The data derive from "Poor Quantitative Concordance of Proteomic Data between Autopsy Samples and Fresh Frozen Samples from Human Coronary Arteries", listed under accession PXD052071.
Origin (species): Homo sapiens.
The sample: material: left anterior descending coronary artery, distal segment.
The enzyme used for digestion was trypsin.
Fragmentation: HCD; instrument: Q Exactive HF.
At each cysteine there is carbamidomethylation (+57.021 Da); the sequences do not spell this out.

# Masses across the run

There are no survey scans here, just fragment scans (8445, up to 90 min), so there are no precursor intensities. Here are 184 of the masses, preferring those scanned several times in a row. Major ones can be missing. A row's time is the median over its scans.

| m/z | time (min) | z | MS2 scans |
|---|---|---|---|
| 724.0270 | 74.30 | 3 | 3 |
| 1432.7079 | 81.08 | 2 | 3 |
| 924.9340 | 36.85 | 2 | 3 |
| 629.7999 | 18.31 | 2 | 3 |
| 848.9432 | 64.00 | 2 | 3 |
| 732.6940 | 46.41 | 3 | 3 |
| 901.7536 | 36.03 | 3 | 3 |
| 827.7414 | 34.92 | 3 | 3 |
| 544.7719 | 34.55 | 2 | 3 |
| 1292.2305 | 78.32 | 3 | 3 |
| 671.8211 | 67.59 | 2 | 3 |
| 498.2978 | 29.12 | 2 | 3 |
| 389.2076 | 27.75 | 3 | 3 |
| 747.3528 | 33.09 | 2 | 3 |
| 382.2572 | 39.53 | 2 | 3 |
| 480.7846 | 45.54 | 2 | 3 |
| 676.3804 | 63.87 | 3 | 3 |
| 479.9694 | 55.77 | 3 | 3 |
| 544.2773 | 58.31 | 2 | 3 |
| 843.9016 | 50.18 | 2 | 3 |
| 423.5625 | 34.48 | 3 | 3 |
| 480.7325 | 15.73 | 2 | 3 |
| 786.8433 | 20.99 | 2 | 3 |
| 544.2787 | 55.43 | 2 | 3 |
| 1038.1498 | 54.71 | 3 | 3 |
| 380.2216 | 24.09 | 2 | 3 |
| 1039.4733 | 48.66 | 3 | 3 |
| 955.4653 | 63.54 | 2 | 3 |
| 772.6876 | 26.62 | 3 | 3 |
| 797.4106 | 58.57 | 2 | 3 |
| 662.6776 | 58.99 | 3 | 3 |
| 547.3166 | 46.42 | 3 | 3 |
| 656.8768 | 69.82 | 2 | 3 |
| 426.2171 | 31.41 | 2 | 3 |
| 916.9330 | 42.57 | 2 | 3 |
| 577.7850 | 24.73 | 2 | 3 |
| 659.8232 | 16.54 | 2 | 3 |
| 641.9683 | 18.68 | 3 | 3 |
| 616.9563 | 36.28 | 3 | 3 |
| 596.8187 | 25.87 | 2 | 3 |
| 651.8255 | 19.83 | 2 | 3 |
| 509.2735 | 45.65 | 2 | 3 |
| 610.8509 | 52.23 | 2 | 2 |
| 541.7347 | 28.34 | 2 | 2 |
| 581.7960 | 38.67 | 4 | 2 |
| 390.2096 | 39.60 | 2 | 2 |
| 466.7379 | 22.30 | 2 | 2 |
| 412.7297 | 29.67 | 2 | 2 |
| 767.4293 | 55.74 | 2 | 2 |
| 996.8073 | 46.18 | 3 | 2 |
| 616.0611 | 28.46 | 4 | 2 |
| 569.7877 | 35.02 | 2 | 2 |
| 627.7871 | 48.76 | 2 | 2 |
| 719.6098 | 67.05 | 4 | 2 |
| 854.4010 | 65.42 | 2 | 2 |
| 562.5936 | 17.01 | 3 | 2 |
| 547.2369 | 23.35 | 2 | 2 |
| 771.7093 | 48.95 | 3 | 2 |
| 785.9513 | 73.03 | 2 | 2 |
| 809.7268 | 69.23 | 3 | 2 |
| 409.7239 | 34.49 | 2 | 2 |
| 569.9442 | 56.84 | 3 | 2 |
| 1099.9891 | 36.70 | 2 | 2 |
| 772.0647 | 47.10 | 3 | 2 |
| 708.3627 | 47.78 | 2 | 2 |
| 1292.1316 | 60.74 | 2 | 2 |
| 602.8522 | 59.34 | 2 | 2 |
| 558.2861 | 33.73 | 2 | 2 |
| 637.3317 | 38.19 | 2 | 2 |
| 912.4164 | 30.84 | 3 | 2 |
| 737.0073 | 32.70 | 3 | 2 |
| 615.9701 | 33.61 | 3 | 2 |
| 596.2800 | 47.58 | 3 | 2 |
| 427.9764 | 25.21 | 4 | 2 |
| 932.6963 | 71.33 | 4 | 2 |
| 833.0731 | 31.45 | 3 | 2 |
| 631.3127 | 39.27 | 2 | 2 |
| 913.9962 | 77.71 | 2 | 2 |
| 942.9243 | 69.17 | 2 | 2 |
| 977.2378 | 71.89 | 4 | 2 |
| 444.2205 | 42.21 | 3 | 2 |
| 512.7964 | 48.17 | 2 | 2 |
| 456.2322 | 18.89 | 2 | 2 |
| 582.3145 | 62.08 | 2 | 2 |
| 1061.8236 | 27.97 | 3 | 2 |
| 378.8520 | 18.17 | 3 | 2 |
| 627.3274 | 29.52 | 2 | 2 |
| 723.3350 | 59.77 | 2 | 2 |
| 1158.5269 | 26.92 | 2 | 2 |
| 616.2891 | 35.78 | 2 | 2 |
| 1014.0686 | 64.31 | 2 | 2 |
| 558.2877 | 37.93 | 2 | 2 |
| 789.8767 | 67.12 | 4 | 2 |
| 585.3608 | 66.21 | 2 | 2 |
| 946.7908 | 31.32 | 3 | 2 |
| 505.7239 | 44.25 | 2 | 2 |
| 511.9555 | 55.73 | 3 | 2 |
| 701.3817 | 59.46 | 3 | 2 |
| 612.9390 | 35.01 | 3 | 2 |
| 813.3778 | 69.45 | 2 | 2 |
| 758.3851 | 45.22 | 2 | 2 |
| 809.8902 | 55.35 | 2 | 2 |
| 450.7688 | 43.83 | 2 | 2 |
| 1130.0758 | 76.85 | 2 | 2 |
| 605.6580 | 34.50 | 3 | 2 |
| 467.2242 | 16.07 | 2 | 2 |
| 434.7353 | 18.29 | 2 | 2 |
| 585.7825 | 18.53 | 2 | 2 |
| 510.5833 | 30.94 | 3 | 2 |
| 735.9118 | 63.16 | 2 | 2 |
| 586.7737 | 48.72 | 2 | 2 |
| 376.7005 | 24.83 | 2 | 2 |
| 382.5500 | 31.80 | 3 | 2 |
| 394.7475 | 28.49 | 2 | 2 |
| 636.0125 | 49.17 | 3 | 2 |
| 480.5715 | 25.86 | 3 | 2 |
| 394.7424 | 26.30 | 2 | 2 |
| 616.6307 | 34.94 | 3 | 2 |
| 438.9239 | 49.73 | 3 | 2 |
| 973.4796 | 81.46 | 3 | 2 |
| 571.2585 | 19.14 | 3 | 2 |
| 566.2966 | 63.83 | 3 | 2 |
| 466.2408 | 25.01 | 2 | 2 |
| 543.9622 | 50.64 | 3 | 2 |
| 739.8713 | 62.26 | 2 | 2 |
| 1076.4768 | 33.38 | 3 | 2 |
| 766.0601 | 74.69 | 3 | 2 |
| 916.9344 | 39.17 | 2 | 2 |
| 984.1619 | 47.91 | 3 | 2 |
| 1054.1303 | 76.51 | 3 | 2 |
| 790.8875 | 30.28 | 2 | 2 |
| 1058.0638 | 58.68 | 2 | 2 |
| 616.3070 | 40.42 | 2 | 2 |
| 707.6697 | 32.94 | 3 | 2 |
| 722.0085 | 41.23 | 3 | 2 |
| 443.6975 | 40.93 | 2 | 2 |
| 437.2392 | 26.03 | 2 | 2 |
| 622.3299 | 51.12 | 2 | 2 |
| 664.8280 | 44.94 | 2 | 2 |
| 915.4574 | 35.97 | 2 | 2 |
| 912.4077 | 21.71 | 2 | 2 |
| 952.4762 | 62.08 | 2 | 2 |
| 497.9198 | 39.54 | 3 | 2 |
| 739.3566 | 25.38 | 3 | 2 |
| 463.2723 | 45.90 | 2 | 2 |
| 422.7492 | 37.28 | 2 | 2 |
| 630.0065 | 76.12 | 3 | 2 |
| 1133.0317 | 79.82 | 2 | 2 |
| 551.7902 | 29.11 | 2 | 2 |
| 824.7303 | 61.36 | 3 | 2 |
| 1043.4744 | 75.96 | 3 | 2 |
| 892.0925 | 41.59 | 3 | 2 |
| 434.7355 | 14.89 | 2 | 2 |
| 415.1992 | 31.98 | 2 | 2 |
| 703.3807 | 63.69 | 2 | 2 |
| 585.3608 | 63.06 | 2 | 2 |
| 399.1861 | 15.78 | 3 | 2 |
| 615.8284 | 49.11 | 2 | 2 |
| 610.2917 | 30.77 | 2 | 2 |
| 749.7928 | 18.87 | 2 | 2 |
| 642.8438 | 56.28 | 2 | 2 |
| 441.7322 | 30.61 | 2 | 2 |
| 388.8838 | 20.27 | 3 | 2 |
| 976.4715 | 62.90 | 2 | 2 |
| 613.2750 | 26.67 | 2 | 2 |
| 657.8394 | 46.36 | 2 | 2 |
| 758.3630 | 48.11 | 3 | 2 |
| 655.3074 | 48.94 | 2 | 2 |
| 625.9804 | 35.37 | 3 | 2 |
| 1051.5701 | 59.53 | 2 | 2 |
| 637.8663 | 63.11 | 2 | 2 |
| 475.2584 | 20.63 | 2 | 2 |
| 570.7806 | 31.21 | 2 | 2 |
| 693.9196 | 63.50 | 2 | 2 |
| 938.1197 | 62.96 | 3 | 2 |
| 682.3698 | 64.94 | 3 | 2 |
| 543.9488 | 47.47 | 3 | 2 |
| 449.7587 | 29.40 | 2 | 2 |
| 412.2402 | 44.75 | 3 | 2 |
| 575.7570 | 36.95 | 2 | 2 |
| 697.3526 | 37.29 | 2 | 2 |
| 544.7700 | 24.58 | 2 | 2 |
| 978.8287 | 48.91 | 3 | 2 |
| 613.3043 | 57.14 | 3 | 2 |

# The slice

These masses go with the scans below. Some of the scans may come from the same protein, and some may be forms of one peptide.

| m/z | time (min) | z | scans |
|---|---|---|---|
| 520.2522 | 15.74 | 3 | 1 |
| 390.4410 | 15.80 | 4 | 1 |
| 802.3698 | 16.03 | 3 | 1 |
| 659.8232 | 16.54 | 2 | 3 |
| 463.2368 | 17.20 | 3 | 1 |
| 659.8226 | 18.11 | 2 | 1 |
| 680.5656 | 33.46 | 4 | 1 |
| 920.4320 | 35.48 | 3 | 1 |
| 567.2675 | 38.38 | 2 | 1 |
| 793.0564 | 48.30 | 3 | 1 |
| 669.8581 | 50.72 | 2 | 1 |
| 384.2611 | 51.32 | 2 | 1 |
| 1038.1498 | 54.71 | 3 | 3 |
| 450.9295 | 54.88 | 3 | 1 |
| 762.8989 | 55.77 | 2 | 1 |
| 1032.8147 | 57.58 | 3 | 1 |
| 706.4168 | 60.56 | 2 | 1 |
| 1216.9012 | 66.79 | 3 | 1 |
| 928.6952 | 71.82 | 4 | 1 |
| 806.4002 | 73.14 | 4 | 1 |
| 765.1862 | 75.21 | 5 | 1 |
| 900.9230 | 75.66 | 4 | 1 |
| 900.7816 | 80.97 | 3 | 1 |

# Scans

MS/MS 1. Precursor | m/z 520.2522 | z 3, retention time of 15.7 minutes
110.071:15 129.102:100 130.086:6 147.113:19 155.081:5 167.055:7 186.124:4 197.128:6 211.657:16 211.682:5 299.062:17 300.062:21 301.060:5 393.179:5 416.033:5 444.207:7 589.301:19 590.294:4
Identified fragments: 129.102 = y1-H2O+, 130.086 = y1-NH3+, 147.113 = y1+, 393.179 = y3+, 444.207 = b4+, 589.301 = y5+
Match: KEADPEDGKPVMDK
Posterior probability: 0.90
Other possibilities: n/a
Source protein: Calpastatin (CAST, P20810)

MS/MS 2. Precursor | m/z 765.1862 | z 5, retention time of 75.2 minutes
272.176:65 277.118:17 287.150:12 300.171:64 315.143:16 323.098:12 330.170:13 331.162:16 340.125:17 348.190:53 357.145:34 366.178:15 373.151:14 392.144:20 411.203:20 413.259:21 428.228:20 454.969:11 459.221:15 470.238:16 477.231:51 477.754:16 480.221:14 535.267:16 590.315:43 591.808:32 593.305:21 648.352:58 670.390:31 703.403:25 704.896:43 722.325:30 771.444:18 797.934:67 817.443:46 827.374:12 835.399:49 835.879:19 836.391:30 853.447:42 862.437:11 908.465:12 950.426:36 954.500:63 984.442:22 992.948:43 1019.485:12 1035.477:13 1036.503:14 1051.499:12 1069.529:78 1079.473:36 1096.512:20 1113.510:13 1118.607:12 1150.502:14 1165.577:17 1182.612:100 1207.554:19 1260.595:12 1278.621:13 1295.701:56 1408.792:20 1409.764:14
Identified fragments: 272.176 = internal WL-CO, 277.118 = internal FE, 287.150 = y5-NH3++, 300.171 = internal WL, 315.143 = internal QW, 331.162 = y3-NH3+, 340.125 = b3-NH3+, 348.190 = y3+, 357.145 = b3+, 366.178 = internal IDH, 392.144 = internal FEN[Deamidated], 428.228 = internal LQW, 459.221 = y4-H2O+, 470.238 = b4+, 477.231 = y4+, 477.754 = y8++, 480.221 = internal LDHN, 535.267 = y9++, 590.315 = y5+, 591.808 = y10++, 648.352 = y11++, 703.403 = y6+, 704.896 = y12++, 722.325 = b6+, 797.934 = y13++, 817.443 = y7+, 835.399 = b7+, 853.447 = y14-NH3++, 950.426 = b8+, 954.500 = y8+, 984.442 = b17-NH3++, 992.948 = b17++, 1069.529 = y9+, 1079.473 = b9+, 1113.510 = b19++, 1165.577 = y10-NH3+, 1182.612 = y10+, 1207.554 = b10+, 1260.595 = b11-H2O+, 1278.621 = b11+, 1295.701 = y11+, 1408.792 = y12+
Match: NNQIDHIDEKAFEN[Deamidated]VTDLQWLILDHNLLENSK via the M+2 peak
Posterior probability: 0.85
Other possibilities: n/a
Source protein: Lumican (LUM, P51884)

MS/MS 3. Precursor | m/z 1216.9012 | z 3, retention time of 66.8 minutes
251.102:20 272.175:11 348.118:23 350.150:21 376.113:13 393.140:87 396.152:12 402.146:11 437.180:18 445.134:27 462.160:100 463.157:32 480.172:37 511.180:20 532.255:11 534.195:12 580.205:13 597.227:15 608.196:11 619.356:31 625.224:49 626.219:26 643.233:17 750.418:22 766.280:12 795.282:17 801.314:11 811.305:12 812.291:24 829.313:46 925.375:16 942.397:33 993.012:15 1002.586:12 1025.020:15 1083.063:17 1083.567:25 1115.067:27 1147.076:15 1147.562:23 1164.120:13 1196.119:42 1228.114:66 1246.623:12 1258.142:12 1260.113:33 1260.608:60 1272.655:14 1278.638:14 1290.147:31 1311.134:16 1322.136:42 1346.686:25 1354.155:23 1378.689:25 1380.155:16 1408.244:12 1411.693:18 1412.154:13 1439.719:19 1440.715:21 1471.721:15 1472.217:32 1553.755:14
Identified fragments: 251.102 = internal YS, 350.150 = internal YW, 376.113 = b3-NH3+, 393.140 = b3+, 437.180 = internal SYW, 462.160 = b4-H2O+, 480.172 = b4+, 619.356 = y5+, 625.224 = b5-H2O+, 643.233 = b5+, 750.418 = y13++, 801.314 = a6+, 811.305 = b6-H2O+, 812.291 = b6-NH3+, 829.313 = b6+, 925.375 = b7-NH3+, 942.397 = b7+, 993.012 = y18-CH4SO++, 1002.586 = y8+, 1025.020 = y18++, 1115.067 = y20-CH4SO++, 1147.076 = y20++, 1228.114 = y22-CH4SO++, 1260.113 = y22++, 1260.608 = y22++ iso1, 1272.655 = y11-NH3+, 1354.155 = y24++
Match: NDYSYWLSTPEPM[Oxidation]PM[Oxidation]SM[Oxidation]APITGENIRPFISR
Posterior probability: 0.05
Other possibilities: NDYSYWLSTPEP[Oxidation]MPM[Oxidation]SM[Oxidation]APITGENIRPFISR [0.05]; NDYSYWLSTPEPM[Oxidation]P[Oxidation]MSM[Oxidation]APITGENIRPFISR [0.05]; NDYSYWLSTPEPM[Oxidation]P[Oxidation]M[Oxidation]SMAPITGENIRPFISR [0.05]
Source protein: Collagen alpha-1(IV) chain (COL4A1, P02462), if the peptide is right

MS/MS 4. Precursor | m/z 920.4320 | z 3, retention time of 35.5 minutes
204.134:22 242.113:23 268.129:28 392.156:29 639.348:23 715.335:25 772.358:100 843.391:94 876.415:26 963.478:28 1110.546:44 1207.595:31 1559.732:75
Identified fragments: 268.129 = internal GPP[Oxidation], 715.335 = y7+, 772.358 = y8+, 843.391 = y9+, 1110.546 = y12+, 1207.595 = y13+
Match: QGP[Oxidation]SGASGERGPP[Oxidation]GPMGPPGLAGPP[Oxidation]GESGR
Posterior probability: 0.10
Other possibilities: QGPSGASGERGPP[Oxidation]GP[Oxidation]MGPPGLAGPP[Oxidation]GESGR [0.10]; QGPSGASGERGP[Oxidation]P[Oxidation]GPMGPPGLAGPP[Oxidation]GESGR [0.10]; QGPSGASGERGPP[Oxidation]GPM[Oxidation]GPPGLAGPP[Oxidation]GESGR [0.05]
Source protein: Collagen alpha-1(I) chain (COL1A1, P02452), if the peptide is right

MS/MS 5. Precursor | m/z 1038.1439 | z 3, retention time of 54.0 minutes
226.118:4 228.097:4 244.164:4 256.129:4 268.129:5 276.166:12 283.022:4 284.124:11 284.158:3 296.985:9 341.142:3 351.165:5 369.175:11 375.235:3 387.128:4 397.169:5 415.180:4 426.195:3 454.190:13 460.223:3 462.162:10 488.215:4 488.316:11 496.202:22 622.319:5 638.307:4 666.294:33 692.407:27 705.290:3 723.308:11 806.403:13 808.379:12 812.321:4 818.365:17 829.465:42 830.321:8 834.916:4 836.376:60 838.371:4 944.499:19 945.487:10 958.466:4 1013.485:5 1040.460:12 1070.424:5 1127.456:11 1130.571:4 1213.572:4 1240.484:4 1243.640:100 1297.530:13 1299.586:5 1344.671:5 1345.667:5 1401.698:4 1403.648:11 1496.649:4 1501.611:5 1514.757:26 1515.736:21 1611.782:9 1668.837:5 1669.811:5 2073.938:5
Identified fragments: 268.129 = internal P[Oxidation]GP, 276.166 = y2+, 284.124 = internal P[Oxidation]GP[Oxidation], 284.158 = internal GLP[Oxidation], 341.142 = internal GP[Oxidation]P[Oxidation]G, 369.175 = internal PP[Oxidation]GT, 375.235 = y3+, 397.169 = internal P[Oxidation]GP[Oxidation]P[Oxidation], 415.180 = internal P[Oxidation]SVD, 454.190 = internal P[Oxidation]GP[Oxidation]P[Oxidation]G, 462.162 = internal P[Oxidation]GSM[Oxidation]G, 488.215 = b5+, 488.316 = y4+, 496.202 = internal P[Oxidation]P[Oxidation]GPD, 622.319 = y11++, 692.407 = y6+, 806.403 = y15++, 829.465 = y7+, 834.916 = y16++, 944.499 = y8+, 1040.460 = b11+, 1130.571 = y10+, 1243.640 = y11+, 1344.671 = y12+, 1345.667 = y12+ iso1, 1401.698 = y13+, 1501.611 = b16+, 1514.757 = y14+, 1611.782 = y15+, 1668.837 = y16+
Match: GFP[Oxidation]GP[Oxidation]P[Oxidation]GPDGLP[Oxidation]GSM[Oxidation]GPP[Oxidation]GTP[Oxidation]SVDHGFLVTR
Posterior probability: 0.30
Other possibilities: GFP[Oxidation]GPP[Oxidation]GP[Oxidation]DGLP[Oxidation]GSM[Oxidation]GPP[Oxidation]GTP[Oxidation]SVDHGFLVTR [0.05]
Source protein: Collagen alpha-1(IV) chain (COL4A1, P02462), if the peptide is right

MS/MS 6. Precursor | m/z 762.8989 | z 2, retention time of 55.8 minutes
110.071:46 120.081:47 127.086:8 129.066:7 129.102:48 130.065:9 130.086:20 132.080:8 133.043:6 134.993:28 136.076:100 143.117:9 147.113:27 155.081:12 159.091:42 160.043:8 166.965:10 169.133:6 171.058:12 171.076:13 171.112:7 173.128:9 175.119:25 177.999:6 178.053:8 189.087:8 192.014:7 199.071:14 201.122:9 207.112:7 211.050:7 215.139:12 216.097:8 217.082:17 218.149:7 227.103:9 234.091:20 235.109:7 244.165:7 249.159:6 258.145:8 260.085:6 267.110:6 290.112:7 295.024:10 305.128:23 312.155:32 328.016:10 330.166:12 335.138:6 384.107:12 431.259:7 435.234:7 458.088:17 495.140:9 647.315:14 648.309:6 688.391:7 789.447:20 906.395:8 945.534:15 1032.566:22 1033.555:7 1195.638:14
Identified fragments: 129.102 = y1-H2O+, 130.086 = y1-NH3+, 136.076 = imm Y, 147.113 = y1+, 189.087 = a2+, 199.071 = b2-H2O+, 201.122 = y2-NH3+, 217.082 = b2+, 218.149 = y2+, 258.145 = internal GVT, 312.155 = b3-H2O+, 330.166 = b3+, 431.259 = y4+, 688.391 = y7+, 789.447 = y8+, 945.534 = y10+, 1032.566 = y11+, 1195.638 = y12+
Match: DTIYSGVTSAVNVAK
Posterior probability: 0.99
Other possibilities: n/a
Source protein: Perilipin-4 (PLIN4, Q96Q06)

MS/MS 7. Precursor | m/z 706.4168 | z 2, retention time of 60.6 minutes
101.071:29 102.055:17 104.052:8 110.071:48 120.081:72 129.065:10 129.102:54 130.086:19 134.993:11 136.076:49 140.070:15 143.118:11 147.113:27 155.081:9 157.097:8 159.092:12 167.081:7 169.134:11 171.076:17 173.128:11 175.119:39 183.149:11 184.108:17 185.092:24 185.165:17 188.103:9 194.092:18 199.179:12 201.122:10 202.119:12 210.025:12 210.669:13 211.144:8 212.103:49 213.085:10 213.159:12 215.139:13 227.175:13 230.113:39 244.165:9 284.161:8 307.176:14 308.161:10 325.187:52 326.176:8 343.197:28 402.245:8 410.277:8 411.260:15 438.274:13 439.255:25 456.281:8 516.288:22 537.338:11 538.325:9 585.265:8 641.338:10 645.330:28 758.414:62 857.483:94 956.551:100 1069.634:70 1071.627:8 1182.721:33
Identified fragments: 101.071 = a1+, 102.055 = imm E, 175.119 = y1+, 185.165 = internal IV-CO, 199.179 = internal II-CO, 202.119 = a2+, 212.103 = b2-H2O+, 213.085 = b2-NH3+, 213.159 = internal IV, 215.139 = internal TI, 227.175 = internal II, 230.113 = b2+, 325.187 = b3-H2O+, 343.197 = b3+, 402.245 = y3+, 438.274 = b4-H2O+, 439.255 = b4-NH3+, 456.281 = b4+, 516.288 = y4+, 537.338 = b5-H2O+, 538.325 = b5-NH3+, 645.330 = y5+, 758.414 = y6+, 857.483 = y7+, 956.551 = y8+, 1069.634 = y9+, 1182.721 = y10+
Match: QTIIVVLENVQR
Posterior probability: 0.99
Other possibilities: n/a
Source protein: Apolipoprotein B-100 (APOB, P04114)

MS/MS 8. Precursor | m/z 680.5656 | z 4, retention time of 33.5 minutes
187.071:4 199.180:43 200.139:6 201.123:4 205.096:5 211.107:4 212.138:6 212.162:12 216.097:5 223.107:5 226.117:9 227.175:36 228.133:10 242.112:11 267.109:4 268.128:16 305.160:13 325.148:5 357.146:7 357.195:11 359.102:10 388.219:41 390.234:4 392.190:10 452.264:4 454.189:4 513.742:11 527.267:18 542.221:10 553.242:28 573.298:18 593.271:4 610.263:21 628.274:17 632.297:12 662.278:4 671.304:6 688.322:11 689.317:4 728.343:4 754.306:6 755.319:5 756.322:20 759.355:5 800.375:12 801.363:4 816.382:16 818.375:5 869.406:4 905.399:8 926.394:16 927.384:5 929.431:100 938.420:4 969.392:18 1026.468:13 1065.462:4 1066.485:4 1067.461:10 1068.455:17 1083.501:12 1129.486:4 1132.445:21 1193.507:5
Identified fragments: 187.071 = internal GE, 200.139 = y2-H2O+, 201.123 = y2-NH3+, 205.096 = internal GF, 211.107 = internal PP[Oxidation], 226.117 = internal GPA, 242.112 = b3+, 268.128 = internal P[Oxidation]GP, 325.148 = internal GPP[Oxidation]G, 388.219 = y4+, 454.189 = internal PP[Oxidation]GAD, 513.742 = y11++, 542.221 = internal P[Oxidation]GADGQ, 553.242 = b6-NH3+, 573.298 = y6+, 610.263 = b7-NH3+, 671.304 = y7-NH3+, 688.322 = y7+, 756.322 = b8+, 759.355 = y8+, 816.382 = y9+, 926.394 = b10+, 929.431 = y10+, 1026.468 = y11+, 1065.462 = b24-NH3++, 1066.485 = y12-NH3+, 1083.501 = y12+, 1193.507 = b13+
Match: GAP[Oxidation]GDRGEP[Oxidation]GPP[Oxidation]GPAGFAGPP[Oxidation]GADGQP[Oxidation]GAK
Posterior probability: 0.35
Other possibilities: n/a
Source protein: Collagen alpha-1(I) chain (COL1A1, P02452), if the peptide is right

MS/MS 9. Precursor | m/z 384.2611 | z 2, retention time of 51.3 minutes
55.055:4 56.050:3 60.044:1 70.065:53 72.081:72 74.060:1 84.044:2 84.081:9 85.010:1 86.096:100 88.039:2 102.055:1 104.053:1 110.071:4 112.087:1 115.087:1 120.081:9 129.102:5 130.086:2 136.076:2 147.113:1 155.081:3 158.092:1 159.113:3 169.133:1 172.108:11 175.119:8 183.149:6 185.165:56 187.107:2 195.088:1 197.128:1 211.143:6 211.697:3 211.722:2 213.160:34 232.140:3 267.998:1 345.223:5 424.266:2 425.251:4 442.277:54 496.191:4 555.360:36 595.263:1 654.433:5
Identified fragments: 70.065 = imm P, 72.081 = imm V, 86.096 = imm L/I, 112.087 = imm R-NH3, 158.092 = y1-NH3+, 175.119 = y1+, 183.149 = internal LP-CO, 185.165 = a2+, 211.143 = internal LP, 213.160 = b2+, 232.140 = y2+, 345.223 = y3+, 424.266 = y4-H2O+, 425.251 = y4-NH3+, 442.277 = y4+, 555.360 = y5+, 654.433 = y6+
Match: LVLPLGR
Posterior probability: 0.99
Other possibilities: n/a
Source protein: Nephronectin (NPNT, Q6UXI9)

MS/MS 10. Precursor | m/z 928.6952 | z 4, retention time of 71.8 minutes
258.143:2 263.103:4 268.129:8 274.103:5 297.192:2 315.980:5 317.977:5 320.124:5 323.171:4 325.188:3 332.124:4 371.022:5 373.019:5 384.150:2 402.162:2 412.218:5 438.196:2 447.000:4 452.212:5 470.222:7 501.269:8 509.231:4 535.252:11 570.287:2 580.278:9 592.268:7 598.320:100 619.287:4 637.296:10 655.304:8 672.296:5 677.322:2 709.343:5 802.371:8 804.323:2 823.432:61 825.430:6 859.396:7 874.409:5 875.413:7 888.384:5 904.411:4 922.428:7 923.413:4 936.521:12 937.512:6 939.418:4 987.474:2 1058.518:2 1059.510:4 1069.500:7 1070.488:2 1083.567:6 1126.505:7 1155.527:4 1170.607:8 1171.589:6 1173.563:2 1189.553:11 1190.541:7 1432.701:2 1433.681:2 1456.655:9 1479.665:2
Identified fragments: 258.143 = y2-H2O+, 263.103 = internal FD, 268.129 = internal GPP[Oxidation], 274.103 = b3+, 320.124 = internal GFD, 323.171 = internal PQP, 325.188 = internal AGPV, 384.150 = b5-H2O+, 402.162 = b5+, 412.218 = y7++, 438.196 = internal P[Oxidation]GP[Oxidation]PG, 452.212 = internal PPQE, 501.269 = y4+, 535.252 = internal PP[Oxidation]GP[Oxidation]PG, 580.278 = b7-H2O+, 598.320 = y5+, 637.296 = b8-H2O+, 655.304 = b8+, 677.322 = internal PQPPQE, 709.343 = y6-NH3+, 823.432 = y7+, 904.411 = b11-H2O+, 922.428 = b11+, 936.521 = y8+, 1083.567 = y9+, 1170.607 = y10+, 1189.553 = b14+, 1432.701 = y12+, 1456.655 = b17+
Match: TGDAGPVGPP[Oxidation]GP[Oxidation]PGPP[Oxidation]GPP[Oxidation]GPPSAGFDFSFLPQPPQEK
Posterior probability: 0.15
Other possibilities: TGDAGPVGPP[Oxidation]GPP[Oxidation]GPP[Oxidation]GP[Oxidation]PGPPSAGFDFSFLPQPPQEK [0.15]
Source protein: Collagen alpha-1(I) chain (COL1A1, P02452), if the peptide is right

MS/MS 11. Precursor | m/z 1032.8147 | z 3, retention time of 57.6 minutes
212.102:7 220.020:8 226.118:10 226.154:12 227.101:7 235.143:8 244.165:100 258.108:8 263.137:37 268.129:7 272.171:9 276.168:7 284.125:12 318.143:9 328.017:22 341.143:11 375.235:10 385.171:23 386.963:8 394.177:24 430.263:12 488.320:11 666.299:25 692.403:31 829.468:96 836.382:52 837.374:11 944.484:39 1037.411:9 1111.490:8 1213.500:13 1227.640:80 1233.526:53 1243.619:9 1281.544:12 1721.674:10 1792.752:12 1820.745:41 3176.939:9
Identified fragments: 258.108 = internal P[Oxidation]GS, 268.129 = internal P[Oxidation]GP, 276.168 = y2+, 284.125 = internal P[Oxidation]GP[Oxidation], 318.143 = b3+, 341.143 = internal GP[Oxidation]P[Oxidation]G, 375.235 = y3+, 488.320 = y4+, 692.403 = y6+, 829.468 = y7+, 944.484 = y8+, 1227.640 = y11+
Match: GFP[Oxidation]GP[Oxidation]P[Oxidation]GPDGLP[Oxidation]GSM[Oxidation]GPP[Oxidation]GTPSVDHGFLVTR
Posterior probability: 0.15
Other possibilities: GFP[Oxidation]GPP[Oxidation]GP[Oxidation]DGLP[Oxidation]GSM[Oxidation]GPP[Oxidation]GTPSVDHGFLVTR [0.15]; GFP[Oxidation]GP[Oxidation]P[Oxidation]GP[Oxidation]DGLP[Oxidation]GSMGPP[Oxidation]GTPSVDHGFLVTR [0.05]
Source protein: Collagen alpha-1(IV) chain (COL4A1, P02462), if the peptide is right

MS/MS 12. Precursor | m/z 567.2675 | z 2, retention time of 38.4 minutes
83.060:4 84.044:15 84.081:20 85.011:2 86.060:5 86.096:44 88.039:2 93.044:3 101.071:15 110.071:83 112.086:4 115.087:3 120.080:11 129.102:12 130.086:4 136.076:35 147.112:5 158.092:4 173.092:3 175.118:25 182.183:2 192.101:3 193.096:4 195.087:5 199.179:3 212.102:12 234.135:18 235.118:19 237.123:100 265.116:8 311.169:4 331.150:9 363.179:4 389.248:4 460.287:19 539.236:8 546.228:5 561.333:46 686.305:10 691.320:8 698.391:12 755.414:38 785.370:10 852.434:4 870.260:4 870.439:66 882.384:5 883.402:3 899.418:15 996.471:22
Identified fragments: 110.071 = imm H, 112.086 = imm R-NH3, 120.080 = imm F, 158.092 = y1-NH3+, 175.118 = y1+, 235.118 = b2+, 311.169 = internal PNV, 331.150 = b3-H2O+, 539.236 = y4+, 686.305 = y5+, 785.370 = y6+, 882.384 = y7-NH3+, 899.418 = y7+, 996.471 = y8+
Match: HPNVFGFCR
Posterior probability: 0.99
Other possibilities: n/a
Source protein: Histidine-rich glycoprotein (HRG, P04196)

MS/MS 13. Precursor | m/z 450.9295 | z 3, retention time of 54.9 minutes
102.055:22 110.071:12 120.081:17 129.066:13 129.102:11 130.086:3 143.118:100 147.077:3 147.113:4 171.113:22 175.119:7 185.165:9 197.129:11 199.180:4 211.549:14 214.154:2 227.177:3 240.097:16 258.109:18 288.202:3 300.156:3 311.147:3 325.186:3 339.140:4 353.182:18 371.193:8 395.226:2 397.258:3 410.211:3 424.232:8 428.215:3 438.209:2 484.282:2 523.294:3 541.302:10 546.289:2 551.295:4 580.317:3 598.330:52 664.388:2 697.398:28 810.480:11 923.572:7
Identified fragments: 102.055 = imm E, 110.071 = imm H, 129.102 = y1-H2O+, 130.086 = y1-NH3+, 143.118 = a2+, 147.113 = y1+, 171.113 = b2+, 199.180 = internal LL-CO, 227.177 = internal LL, 240.097 = internal EQ-H2O, 258.109 = internal EQ, 300.156 = b3+, 339.140 = internal GGSH, 353.182 = internal LEQ-H2O, 371.193 = internal LEQ, 397.258 = y3+, 410.211 = b4-H2O+, 428.215 = b4+, 484.282 = y4+, 523.294 = b5-H2O+, 541.302 = b5+, 546.289 = b11++, 580.317 = y6-H2O+, 598.330 = y6+, 697.398 = y7+, 810.480 = b8+, 923.572 = y9+
Match: GLEQLLVGGSHLK
Posterior probability: 0.99
Other possibilities: n/a
Source protein: Collagen alpha-1(VI) chain (COL6A1, P12109)

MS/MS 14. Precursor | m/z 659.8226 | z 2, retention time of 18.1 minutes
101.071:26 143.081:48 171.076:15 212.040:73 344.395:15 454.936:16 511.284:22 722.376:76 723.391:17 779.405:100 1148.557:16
Identified fragments: 101.071 = imm Q, 143.081 = a2+, 171.076 = b2+, 511.284 = y5+, 722.376 = y8+, 779.405 = y9+, 1148.557 = y13+
Match: GP[Oxidation]SGPQGPGGPP[Oxidation]GPK
Posterior probability: 0.35
Other possibilities: n/a
Source protein: Collagen alpha-1(I) chain (COL1A1, P02452), if the peptide is right

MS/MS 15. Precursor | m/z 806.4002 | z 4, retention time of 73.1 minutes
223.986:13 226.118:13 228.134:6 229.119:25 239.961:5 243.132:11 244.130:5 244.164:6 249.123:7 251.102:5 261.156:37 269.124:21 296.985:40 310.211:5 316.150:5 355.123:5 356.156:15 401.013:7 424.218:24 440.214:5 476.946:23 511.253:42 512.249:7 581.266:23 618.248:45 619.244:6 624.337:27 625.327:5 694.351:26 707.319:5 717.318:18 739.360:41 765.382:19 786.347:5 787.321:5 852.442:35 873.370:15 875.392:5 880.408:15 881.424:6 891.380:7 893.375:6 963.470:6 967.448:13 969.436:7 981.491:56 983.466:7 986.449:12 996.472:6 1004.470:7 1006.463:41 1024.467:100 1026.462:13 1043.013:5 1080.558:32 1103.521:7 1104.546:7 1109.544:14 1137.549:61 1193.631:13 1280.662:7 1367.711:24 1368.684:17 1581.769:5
Identified fragments: 229.119 = internal VE, 243.132 = internal EL, 244.130 = y2-NH3+, 251.102 = internal SY, 261.156 = y2+, 269.124 = internal PGN, 316.150 = internal DLS, 356.156 = internal PGNS, 424.218 = y3+, 511.253 = y4+, 581.266 = b5+, 618.248 = internal PGNSFN[Deamidated], 624.337 = y5+, 694.351 = b6+, 739.360 = y6+, 765.382 = b7+, 852.442 = y7+, 880.408 = b8+, 963.470 = y8-H2O+, 967.448 = b9+, 981.491 = y8+, 996.472 = a10+, 1006.463 = b10-H2O+, 1024.467 = b10+, 1080.558 = y9+, 1137.549 = b11+, 1193.631 = y10+, 1280.662 = y11+, 1367.711 = y12+, 1581.769 = y14+
Match: LSHNELADSGIPGNSFN[Deamidated]VSSLVELDLSYNK via the M+2 peak
Posterior probability: 0.30
Other possibilities: LSHNELADSGIPGNSFNVSSLVELDLSYNK via the M+3 peak [0.30]; LSHNELADSGIPGN[Deamidated]SFNVSSLVELDLSYNK via the M+2 peak [0.30]
Source protein: Lumican (LUM, P51884)

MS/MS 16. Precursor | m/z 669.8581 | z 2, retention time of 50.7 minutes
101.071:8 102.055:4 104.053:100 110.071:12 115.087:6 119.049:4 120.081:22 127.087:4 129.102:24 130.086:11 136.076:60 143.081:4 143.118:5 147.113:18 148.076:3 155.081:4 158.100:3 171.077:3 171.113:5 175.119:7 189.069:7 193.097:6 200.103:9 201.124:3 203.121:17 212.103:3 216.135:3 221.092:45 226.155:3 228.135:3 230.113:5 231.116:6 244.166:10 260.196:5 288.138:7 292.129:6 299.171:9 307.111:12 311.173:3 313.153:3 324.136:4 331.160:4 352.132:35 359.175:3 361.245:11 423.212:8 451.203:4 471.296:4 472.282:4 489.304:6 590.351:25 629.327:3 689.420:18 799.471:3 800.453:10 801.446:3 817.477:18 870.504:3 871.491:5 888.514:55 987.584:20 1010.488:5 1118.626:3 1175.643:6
Identified fragments: 101.071 = imm Q, 104.053 = imm M, 129.102 = y1-H2O+, 130.086 = y1-NH3+, 136.076 = imm Y, 143.118 = internal VA-CO, 147.113 = y1+, 171.113 = internal VA, 189.069 = internal GM, 193.097 = a2+, 200.103 = internal AQ, 201.124 = internal VT, 203.121 = internal MV-CO, 212.103 = internal TQ-H2O, 221.092 = b2+, 228.135 = internal QV, 230.113 = internal TQ, 231.116 = internal MV, 260.196 = y2+, 288.138 = internal GMV, 299.171 = internal VAQ, 313.153 = internal TQT-H2O, 324.136 = a3+, 331.160 = internal TQT, 352.132 = b3+, 359.175 = internal GMVA, 361.245 = y3+, 451.203 = b4+, 471.296 = y4-H2O+, 489.304 = y4+, 590.351 = y5+, 689.420 = y6+, 799.471 = y7-H2O+, 800.453 = y7-NH3+, 817.477 = y7+, 870.504 = y8-H2O+, 871.491 = y8-NH3+, 888.514 = y8+, 987.584 = y9+, 1118.626 = y10+, 1175.643 = y11+
Match: YGMVAQVTQTLK
Posterior probability: 0.99
Other possibilities: n/a
Source protein: Apolipoprotein B-100 (APOB, P04114)

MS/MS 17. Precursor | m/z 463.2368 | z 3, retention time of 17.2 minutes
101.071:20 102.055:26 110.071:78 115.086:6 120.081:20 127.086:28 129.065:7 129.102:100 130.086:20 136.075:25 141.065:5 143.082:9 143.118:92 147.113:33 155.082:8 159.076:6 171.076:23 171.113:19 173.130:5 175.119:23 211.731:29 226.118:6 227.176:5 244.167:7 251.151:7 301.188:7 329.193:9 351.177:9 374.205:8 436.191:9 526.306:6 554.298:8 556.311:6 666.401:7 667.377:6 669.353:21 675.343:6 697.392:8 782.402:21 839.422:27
Identified fragments: 101.071 = internal GA-CO, 110.071 = imm H, 127.086 = internal GP-CO, 129.065 = internal GA, 129.102 = y1-H2O+, 130.086 = y1-NH3+, 141.065 = internal TG-H2O, 143.082 = internal P[Oxidation]G-CO, 143.118 = a2+, 147.113 = y1+, 155.082 = internal GP, 159.076 = internal TG, 171.076 = internal P[Oxidation]G, 171.113 = b2+, 244.167 = y2+, 301.188 = y3+, 351.177 = b8-H2O++, 436.191 = internal P[Oxidation]GAHG, 556.311 = y6+, 669.353 = y7+, 782.402 = y8+, 839.422 = y9+
Match: GLP[Oxidation]GAHGP[Oxidation]P[Oxidation]GPTGPK
Posterior probability: 0.70
Other possibilities: n/a
Source protein: Collagen alpha-2(VIII) chain (COL8A2, P25067), if the peptide is right

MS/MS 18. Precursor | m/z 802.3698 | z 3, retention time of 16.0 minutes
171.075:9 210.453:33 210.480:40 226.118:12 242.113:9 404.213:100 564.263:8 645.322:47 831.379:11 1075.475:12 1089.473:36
Identified fragments: 171.075 = internal GP[Oxidation], 226.118 = internal PQ, 242.113 = b3+, 404.213 = y4+, 645.322 = y7+, 831.379 = y9+, 1075.475 = b13+, 1089.473 = y12+
Match: GPSGPQGP[Oxidation]GGPP[Oxidation]GP[Oxidation]KGNSGEP[Oxidation]GAP[Oxidation]GSK
Posterior probability: 0.10
Other possibilities: GPSGPQGP[Oxidation]GGP[Oxidation]P[Oxidation]GPKGNSGEP[Oxidation]GAP[Oxidation]GSK [0.10]; GPSGP[Oxidation]QGP[Oxidation]GGPP[Oxidation]GPKGNSGEP[Oxidation]GAP[Oxidation]GSK [0.05]; GP[Oxidation]SGPQGP[Oxidation]GGPP[Oxidation]GPKGNSGEP[Oxidation]GAP[Oxidation]GSK [0.05]
Source protein: Collagen alpha-1(I) chain (COL1A1, P02452), if the peptide is right

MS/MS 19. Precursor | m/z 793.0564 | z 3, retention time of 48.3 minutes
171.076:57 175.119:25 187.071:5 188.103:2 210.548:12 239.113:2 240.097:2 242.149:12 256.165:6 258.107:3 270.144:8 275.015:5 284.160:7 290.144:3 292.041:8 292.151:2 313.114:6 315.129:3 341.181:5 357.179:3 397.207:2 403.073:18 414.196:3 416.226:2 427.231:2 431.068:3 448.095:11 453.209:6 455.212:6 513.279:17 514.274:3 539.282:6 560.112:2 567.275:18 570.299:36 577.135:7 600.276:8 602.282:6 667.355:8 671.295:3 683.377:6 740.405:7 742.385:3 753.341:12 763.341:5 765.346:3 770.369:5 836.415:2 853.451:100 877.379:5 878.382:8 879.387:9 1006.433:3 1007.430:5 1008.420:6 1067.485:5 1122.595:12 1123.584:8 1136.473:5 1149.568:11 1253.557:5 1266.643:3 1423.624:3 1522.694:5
Identified fragments: none made
Match: no reliable match

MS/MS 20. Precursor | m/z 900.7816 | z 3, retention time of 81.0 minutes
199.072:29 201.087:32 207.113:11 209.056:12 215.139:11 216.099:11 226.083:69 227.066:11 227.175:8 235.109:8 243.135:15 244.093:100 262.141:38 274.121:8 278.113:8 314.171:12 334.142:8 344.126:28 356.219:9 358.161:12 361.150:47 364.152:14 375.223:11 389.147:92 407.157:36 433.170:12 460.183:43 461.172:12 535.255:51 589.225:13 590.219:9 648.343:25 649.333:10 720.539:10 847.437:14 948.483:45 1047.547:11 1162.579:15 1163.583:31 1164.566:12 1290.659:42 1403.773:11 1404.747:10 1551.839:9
Identified fragments: 201.087 = internal AE, 207.113 = internal YA-CO, 215.139 = internal EL-CO, 216.099 = a2+, 226.083 = b2-H2O+, 227.066 = b2-NH3+, 227.175 = internal LL, 235.109 = internal YA, 243.135 = internal EL, 244.093 = b2+, 262.141 = y2+, 274.121 = internal IC, 278.113 = internal NY, 314.171 = internal AEL, 334.142 = internal DAF, 356.219 = internal ELL, 358.161 = internal LED, 364.152 = internal YAE, 375.223 = y3+, 389.147 = b3-H2O+, 407.157 = b3+, 460.183 = b4-H2O+, 461.172 = b4-NH3+, 535.255 = y4+, 589.225 = b5-H2O+, 648.343 = y5+, 847.437 = y7+, 948.483 = y8+, 1047.547 = y9+, 1162.579 = y10+, 1163.583 = y10+ iso1, 1403.773 = y12+
Match: ENYAELLEDAFLKN[Deamidated]VTAQICIDK via the M+2 peak
Posterior probability: 0.90
Other possibilities: n/a
Source protein: Collagen alpha-1(VI) chain (COL6A1, P12109)

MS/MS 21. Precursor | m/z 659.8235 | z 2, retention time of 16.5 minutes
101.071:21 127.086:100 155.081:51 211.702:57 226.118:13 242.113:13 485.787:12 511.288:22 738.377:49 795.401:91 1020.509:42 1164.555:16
Identified fragments: 101.071 = imm Q, 127.086 = a2+, 155.081 = b2+, 226.118 = internal PQ, 242.113 = b3+, 511.288 = y5+, 738.377 = y8+, 795.401 = y9+, 1020.509 = y11+, 1164.555 = y13+
Match: GPSGPQGP[Oxidation]GGPP[Oxidation]GPK
Posterior probability: 0.35
Other possibilities: n/a
Source protein: Collagen alpha-1(I) chain (COL1A1, P02452), if the peptide is right

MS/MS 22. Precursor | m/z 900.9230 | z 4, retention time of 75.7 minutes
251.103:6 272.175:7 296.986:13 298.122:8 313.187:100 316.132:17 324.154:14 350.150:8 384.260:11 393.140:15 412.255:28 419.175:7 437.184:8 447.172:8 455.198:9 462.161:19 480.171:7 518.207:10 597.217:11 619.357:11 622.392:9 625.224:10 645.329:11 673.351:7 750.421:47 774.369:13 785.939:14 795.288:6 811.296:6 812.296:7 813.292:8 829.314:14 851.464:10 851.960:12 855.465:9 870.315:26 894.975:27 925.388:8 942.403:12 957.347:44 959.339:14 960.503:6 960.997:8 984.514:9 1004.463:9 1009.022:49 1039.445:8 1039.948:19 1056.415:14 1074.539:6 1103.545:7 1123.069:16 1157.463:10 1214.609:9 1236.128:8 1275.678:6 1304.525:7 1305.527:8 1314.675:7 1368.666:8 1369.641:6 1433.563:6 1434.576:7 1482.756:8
Identified fragments: 298.122 = internal PMS-H2O, 316.132 = internal PMS, 324.154 = internal PEP, 393.140 = b3+, 437.184 = internal SYW, 447.172 = internal MPMS, 455.198 = internal PEPM, 462.161 = b4-H2O+, 480.171 = b4+, 518.207 = internal PMSMA, 619.357 = y5+, 625.224 = b5-H2O+, 750.421 = y13++, 785.939 = y14++, 811.296 = b6-H2O+, 812.296 = b6-NH3+, 829.314 = b6+, 851.464 = y15++, 851.960 = y15++ iso1, 894.975 = y16++, 942.403 = b7+, 960.503 = y17++, 960.997 = y17++ iso1, 1009.022 = y18++, 1074.539 = y19++, 1123.069 = y20++, 1236.128 = y22++
Match: NDYSYWLSTPEPMPMSMAPITGENIRPFISR
Posterior probability: 0.90
Other possibilities: n/a
Source protein: Collagen alpha-1(IV) chain (COL4A1, P02462)

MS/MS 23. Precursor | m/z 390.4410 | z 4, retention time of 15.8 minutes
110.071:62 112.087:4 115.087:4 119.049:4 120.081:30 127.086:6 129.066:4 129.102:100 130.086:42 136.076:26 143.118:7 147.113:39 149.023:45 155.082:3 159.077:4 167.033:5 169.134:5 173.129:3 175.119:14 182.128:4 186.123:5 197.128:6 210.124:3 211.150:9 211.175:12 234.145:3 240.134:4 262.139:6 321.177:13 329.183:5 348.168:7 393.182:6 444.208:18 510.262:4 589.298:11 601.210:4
The same neutral mass as scan 1, in a different charge state and at about the same time. The peaks in common include scan 1's b4+, y1+, y3+ and y5+.
Identified fragments: 129.102 = y1-H2O+, 130.086 = y1-NH3+, 147.113 = y1+, 240.134 = b2-H2O+, 262.139 = y2+, 329.183 = b3+, 393.182 = y3+, 444.208 = b4+, 589.298 = y5+
Match: KEADPEDGKPVMDK
Posterior probability: 0.90
Other possibilities: n/a
Source protein: Calpastatin (CAST, P20810)

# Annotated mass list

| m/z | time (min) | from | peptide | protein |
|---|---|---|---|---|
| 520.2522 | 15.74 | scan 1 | KEADPEDGKPVMDK | CAST |
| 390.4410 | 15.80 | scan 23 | KEADPEDGKPVMDK | CAST |
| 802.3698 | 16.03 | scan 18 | GPSGPQGP[Oxidation]GGPP[Oxidation]GP[Oxidation]KGNSGEP[Oxidation]GAP[Oxidation]GSK (only a guess) | COL1A1, if the peptide is right |
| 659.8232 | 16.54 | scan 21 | GPSGPQGP[Oxidation]GGPP[Oxidation]GPK (only a guess) | COL1A1, if the peptide is right |
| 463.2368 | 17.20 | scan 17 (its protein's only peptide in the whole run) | GLP[Oxidation]GAHGP[Oxidation]P[Oxidation]GPTGPK (uncertain) | COL8A2, if the peptide is right (rests on one peptide) |
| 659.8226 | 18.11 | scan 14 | GP[Oxidation]SGPQGPGGPP[Oxidation]GPK (only a guess) | COL1A1, if the peptide is right |
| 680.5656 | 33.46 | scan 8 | GAP[Oxidation]GDRGEP[Oxidation]GPP[Oxidation]GPAGFAGPP[Oxidation]GADGQP[Oxidation]GAK (only a guess) | COL1A1, if the peptide is right |
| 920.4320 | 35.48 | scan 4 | QGP[Oxidation]SGASGERGPP[Oxidation]GPMGPPGLAGPP[Oxidation]GESGR (only a guess) | COL1A1, if the peptide is right |
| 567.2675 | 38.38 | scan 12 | HPNVFGFCR | HRG |
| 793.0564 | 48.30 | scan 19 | not assigned | - |
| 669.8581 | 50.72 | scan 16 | YGMVAQVTQTLK | APOB |
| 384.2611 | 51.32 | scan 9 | LVLPLGR | NPNT |
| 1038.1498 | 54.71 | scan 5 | GFP[Oxidation]GP[Oxidation]P[Oxidation]GPDGLP[Oxidation]GSM[Oxidation]GPP[Oxidation]GTP[Oxidation]SVDHGFLVTR (only a guess) | COL4A1, if the peptide is right |
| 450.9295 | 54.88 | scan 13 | GLEQLLVGGSHLK | COL6A1 |
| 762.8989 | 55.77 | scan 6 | DTIYSGVTSAVNVAK | PLIN4 |
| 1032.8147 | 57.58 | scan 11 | GFP[Oxidation]GP[Oxidation]P[Oxidation]GPDGLP[Oxidation]GSM[Oxidation]GPP[Oxidation]GTPSVDHGFLVTR (only a guess) | COL4A1, if the peptide is right |
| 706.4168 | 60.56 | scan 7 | QTIIVVLENVQR | APOB |
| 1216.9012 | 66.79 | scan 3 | NDYSYWLSTPEPM[Oxidation]PM[Oxidation]SM[Oxidation]APITGENIRPFISR (only a guess) | COL4A1, if the peptide is right |
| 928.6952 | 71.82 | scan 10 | TGDAGPVGPP[Oxidation]GP[Oxidation]PGPP[Oxidation]GPP[Oxidation]GPPSAGFDFSFLPQPPQEK (only a guess) | COL1A1, if the peptide is right |
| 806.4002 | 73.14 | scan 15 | LSHNELADSGIPGNSFN[Deamidated]VSSLVELDLSYNK via the M+2 peak (uncertain) | LUM |
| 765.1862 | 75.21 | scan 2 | NNQIDHIDEKAFEN[Deamidated]VTDLQWLILDHNLLENSK via the M+2 peak | LUM |
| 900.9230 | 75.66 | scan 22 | NDYSYWLSTPEPMPMSMAPITGENIRPFISR | COL4A1 |
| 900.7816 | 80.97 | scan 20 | ENYAELLEDAFLKN[Deamidated]VTAQICIDK via the M+2 peak | COL6A1 |

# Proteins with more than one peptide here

- Scans 2 and 15: 2 peptides of Lumican (LUM, P51884). These scans cover residues 75-106 and 236-265 of its 338 residues.
- Scans 7 and 16: 2 peptides of Apolipoprotein B-100 (APOB, P04114). These scans cover residues 276-287 and 2086-2097 of its 4563 residues.
- Scans 13 and 20: 2 peptides of Collagen alpha-1(VI) chain (COL6A1, P12109). These scans cover residues 136-148 and 791-813 of its 1028 residues.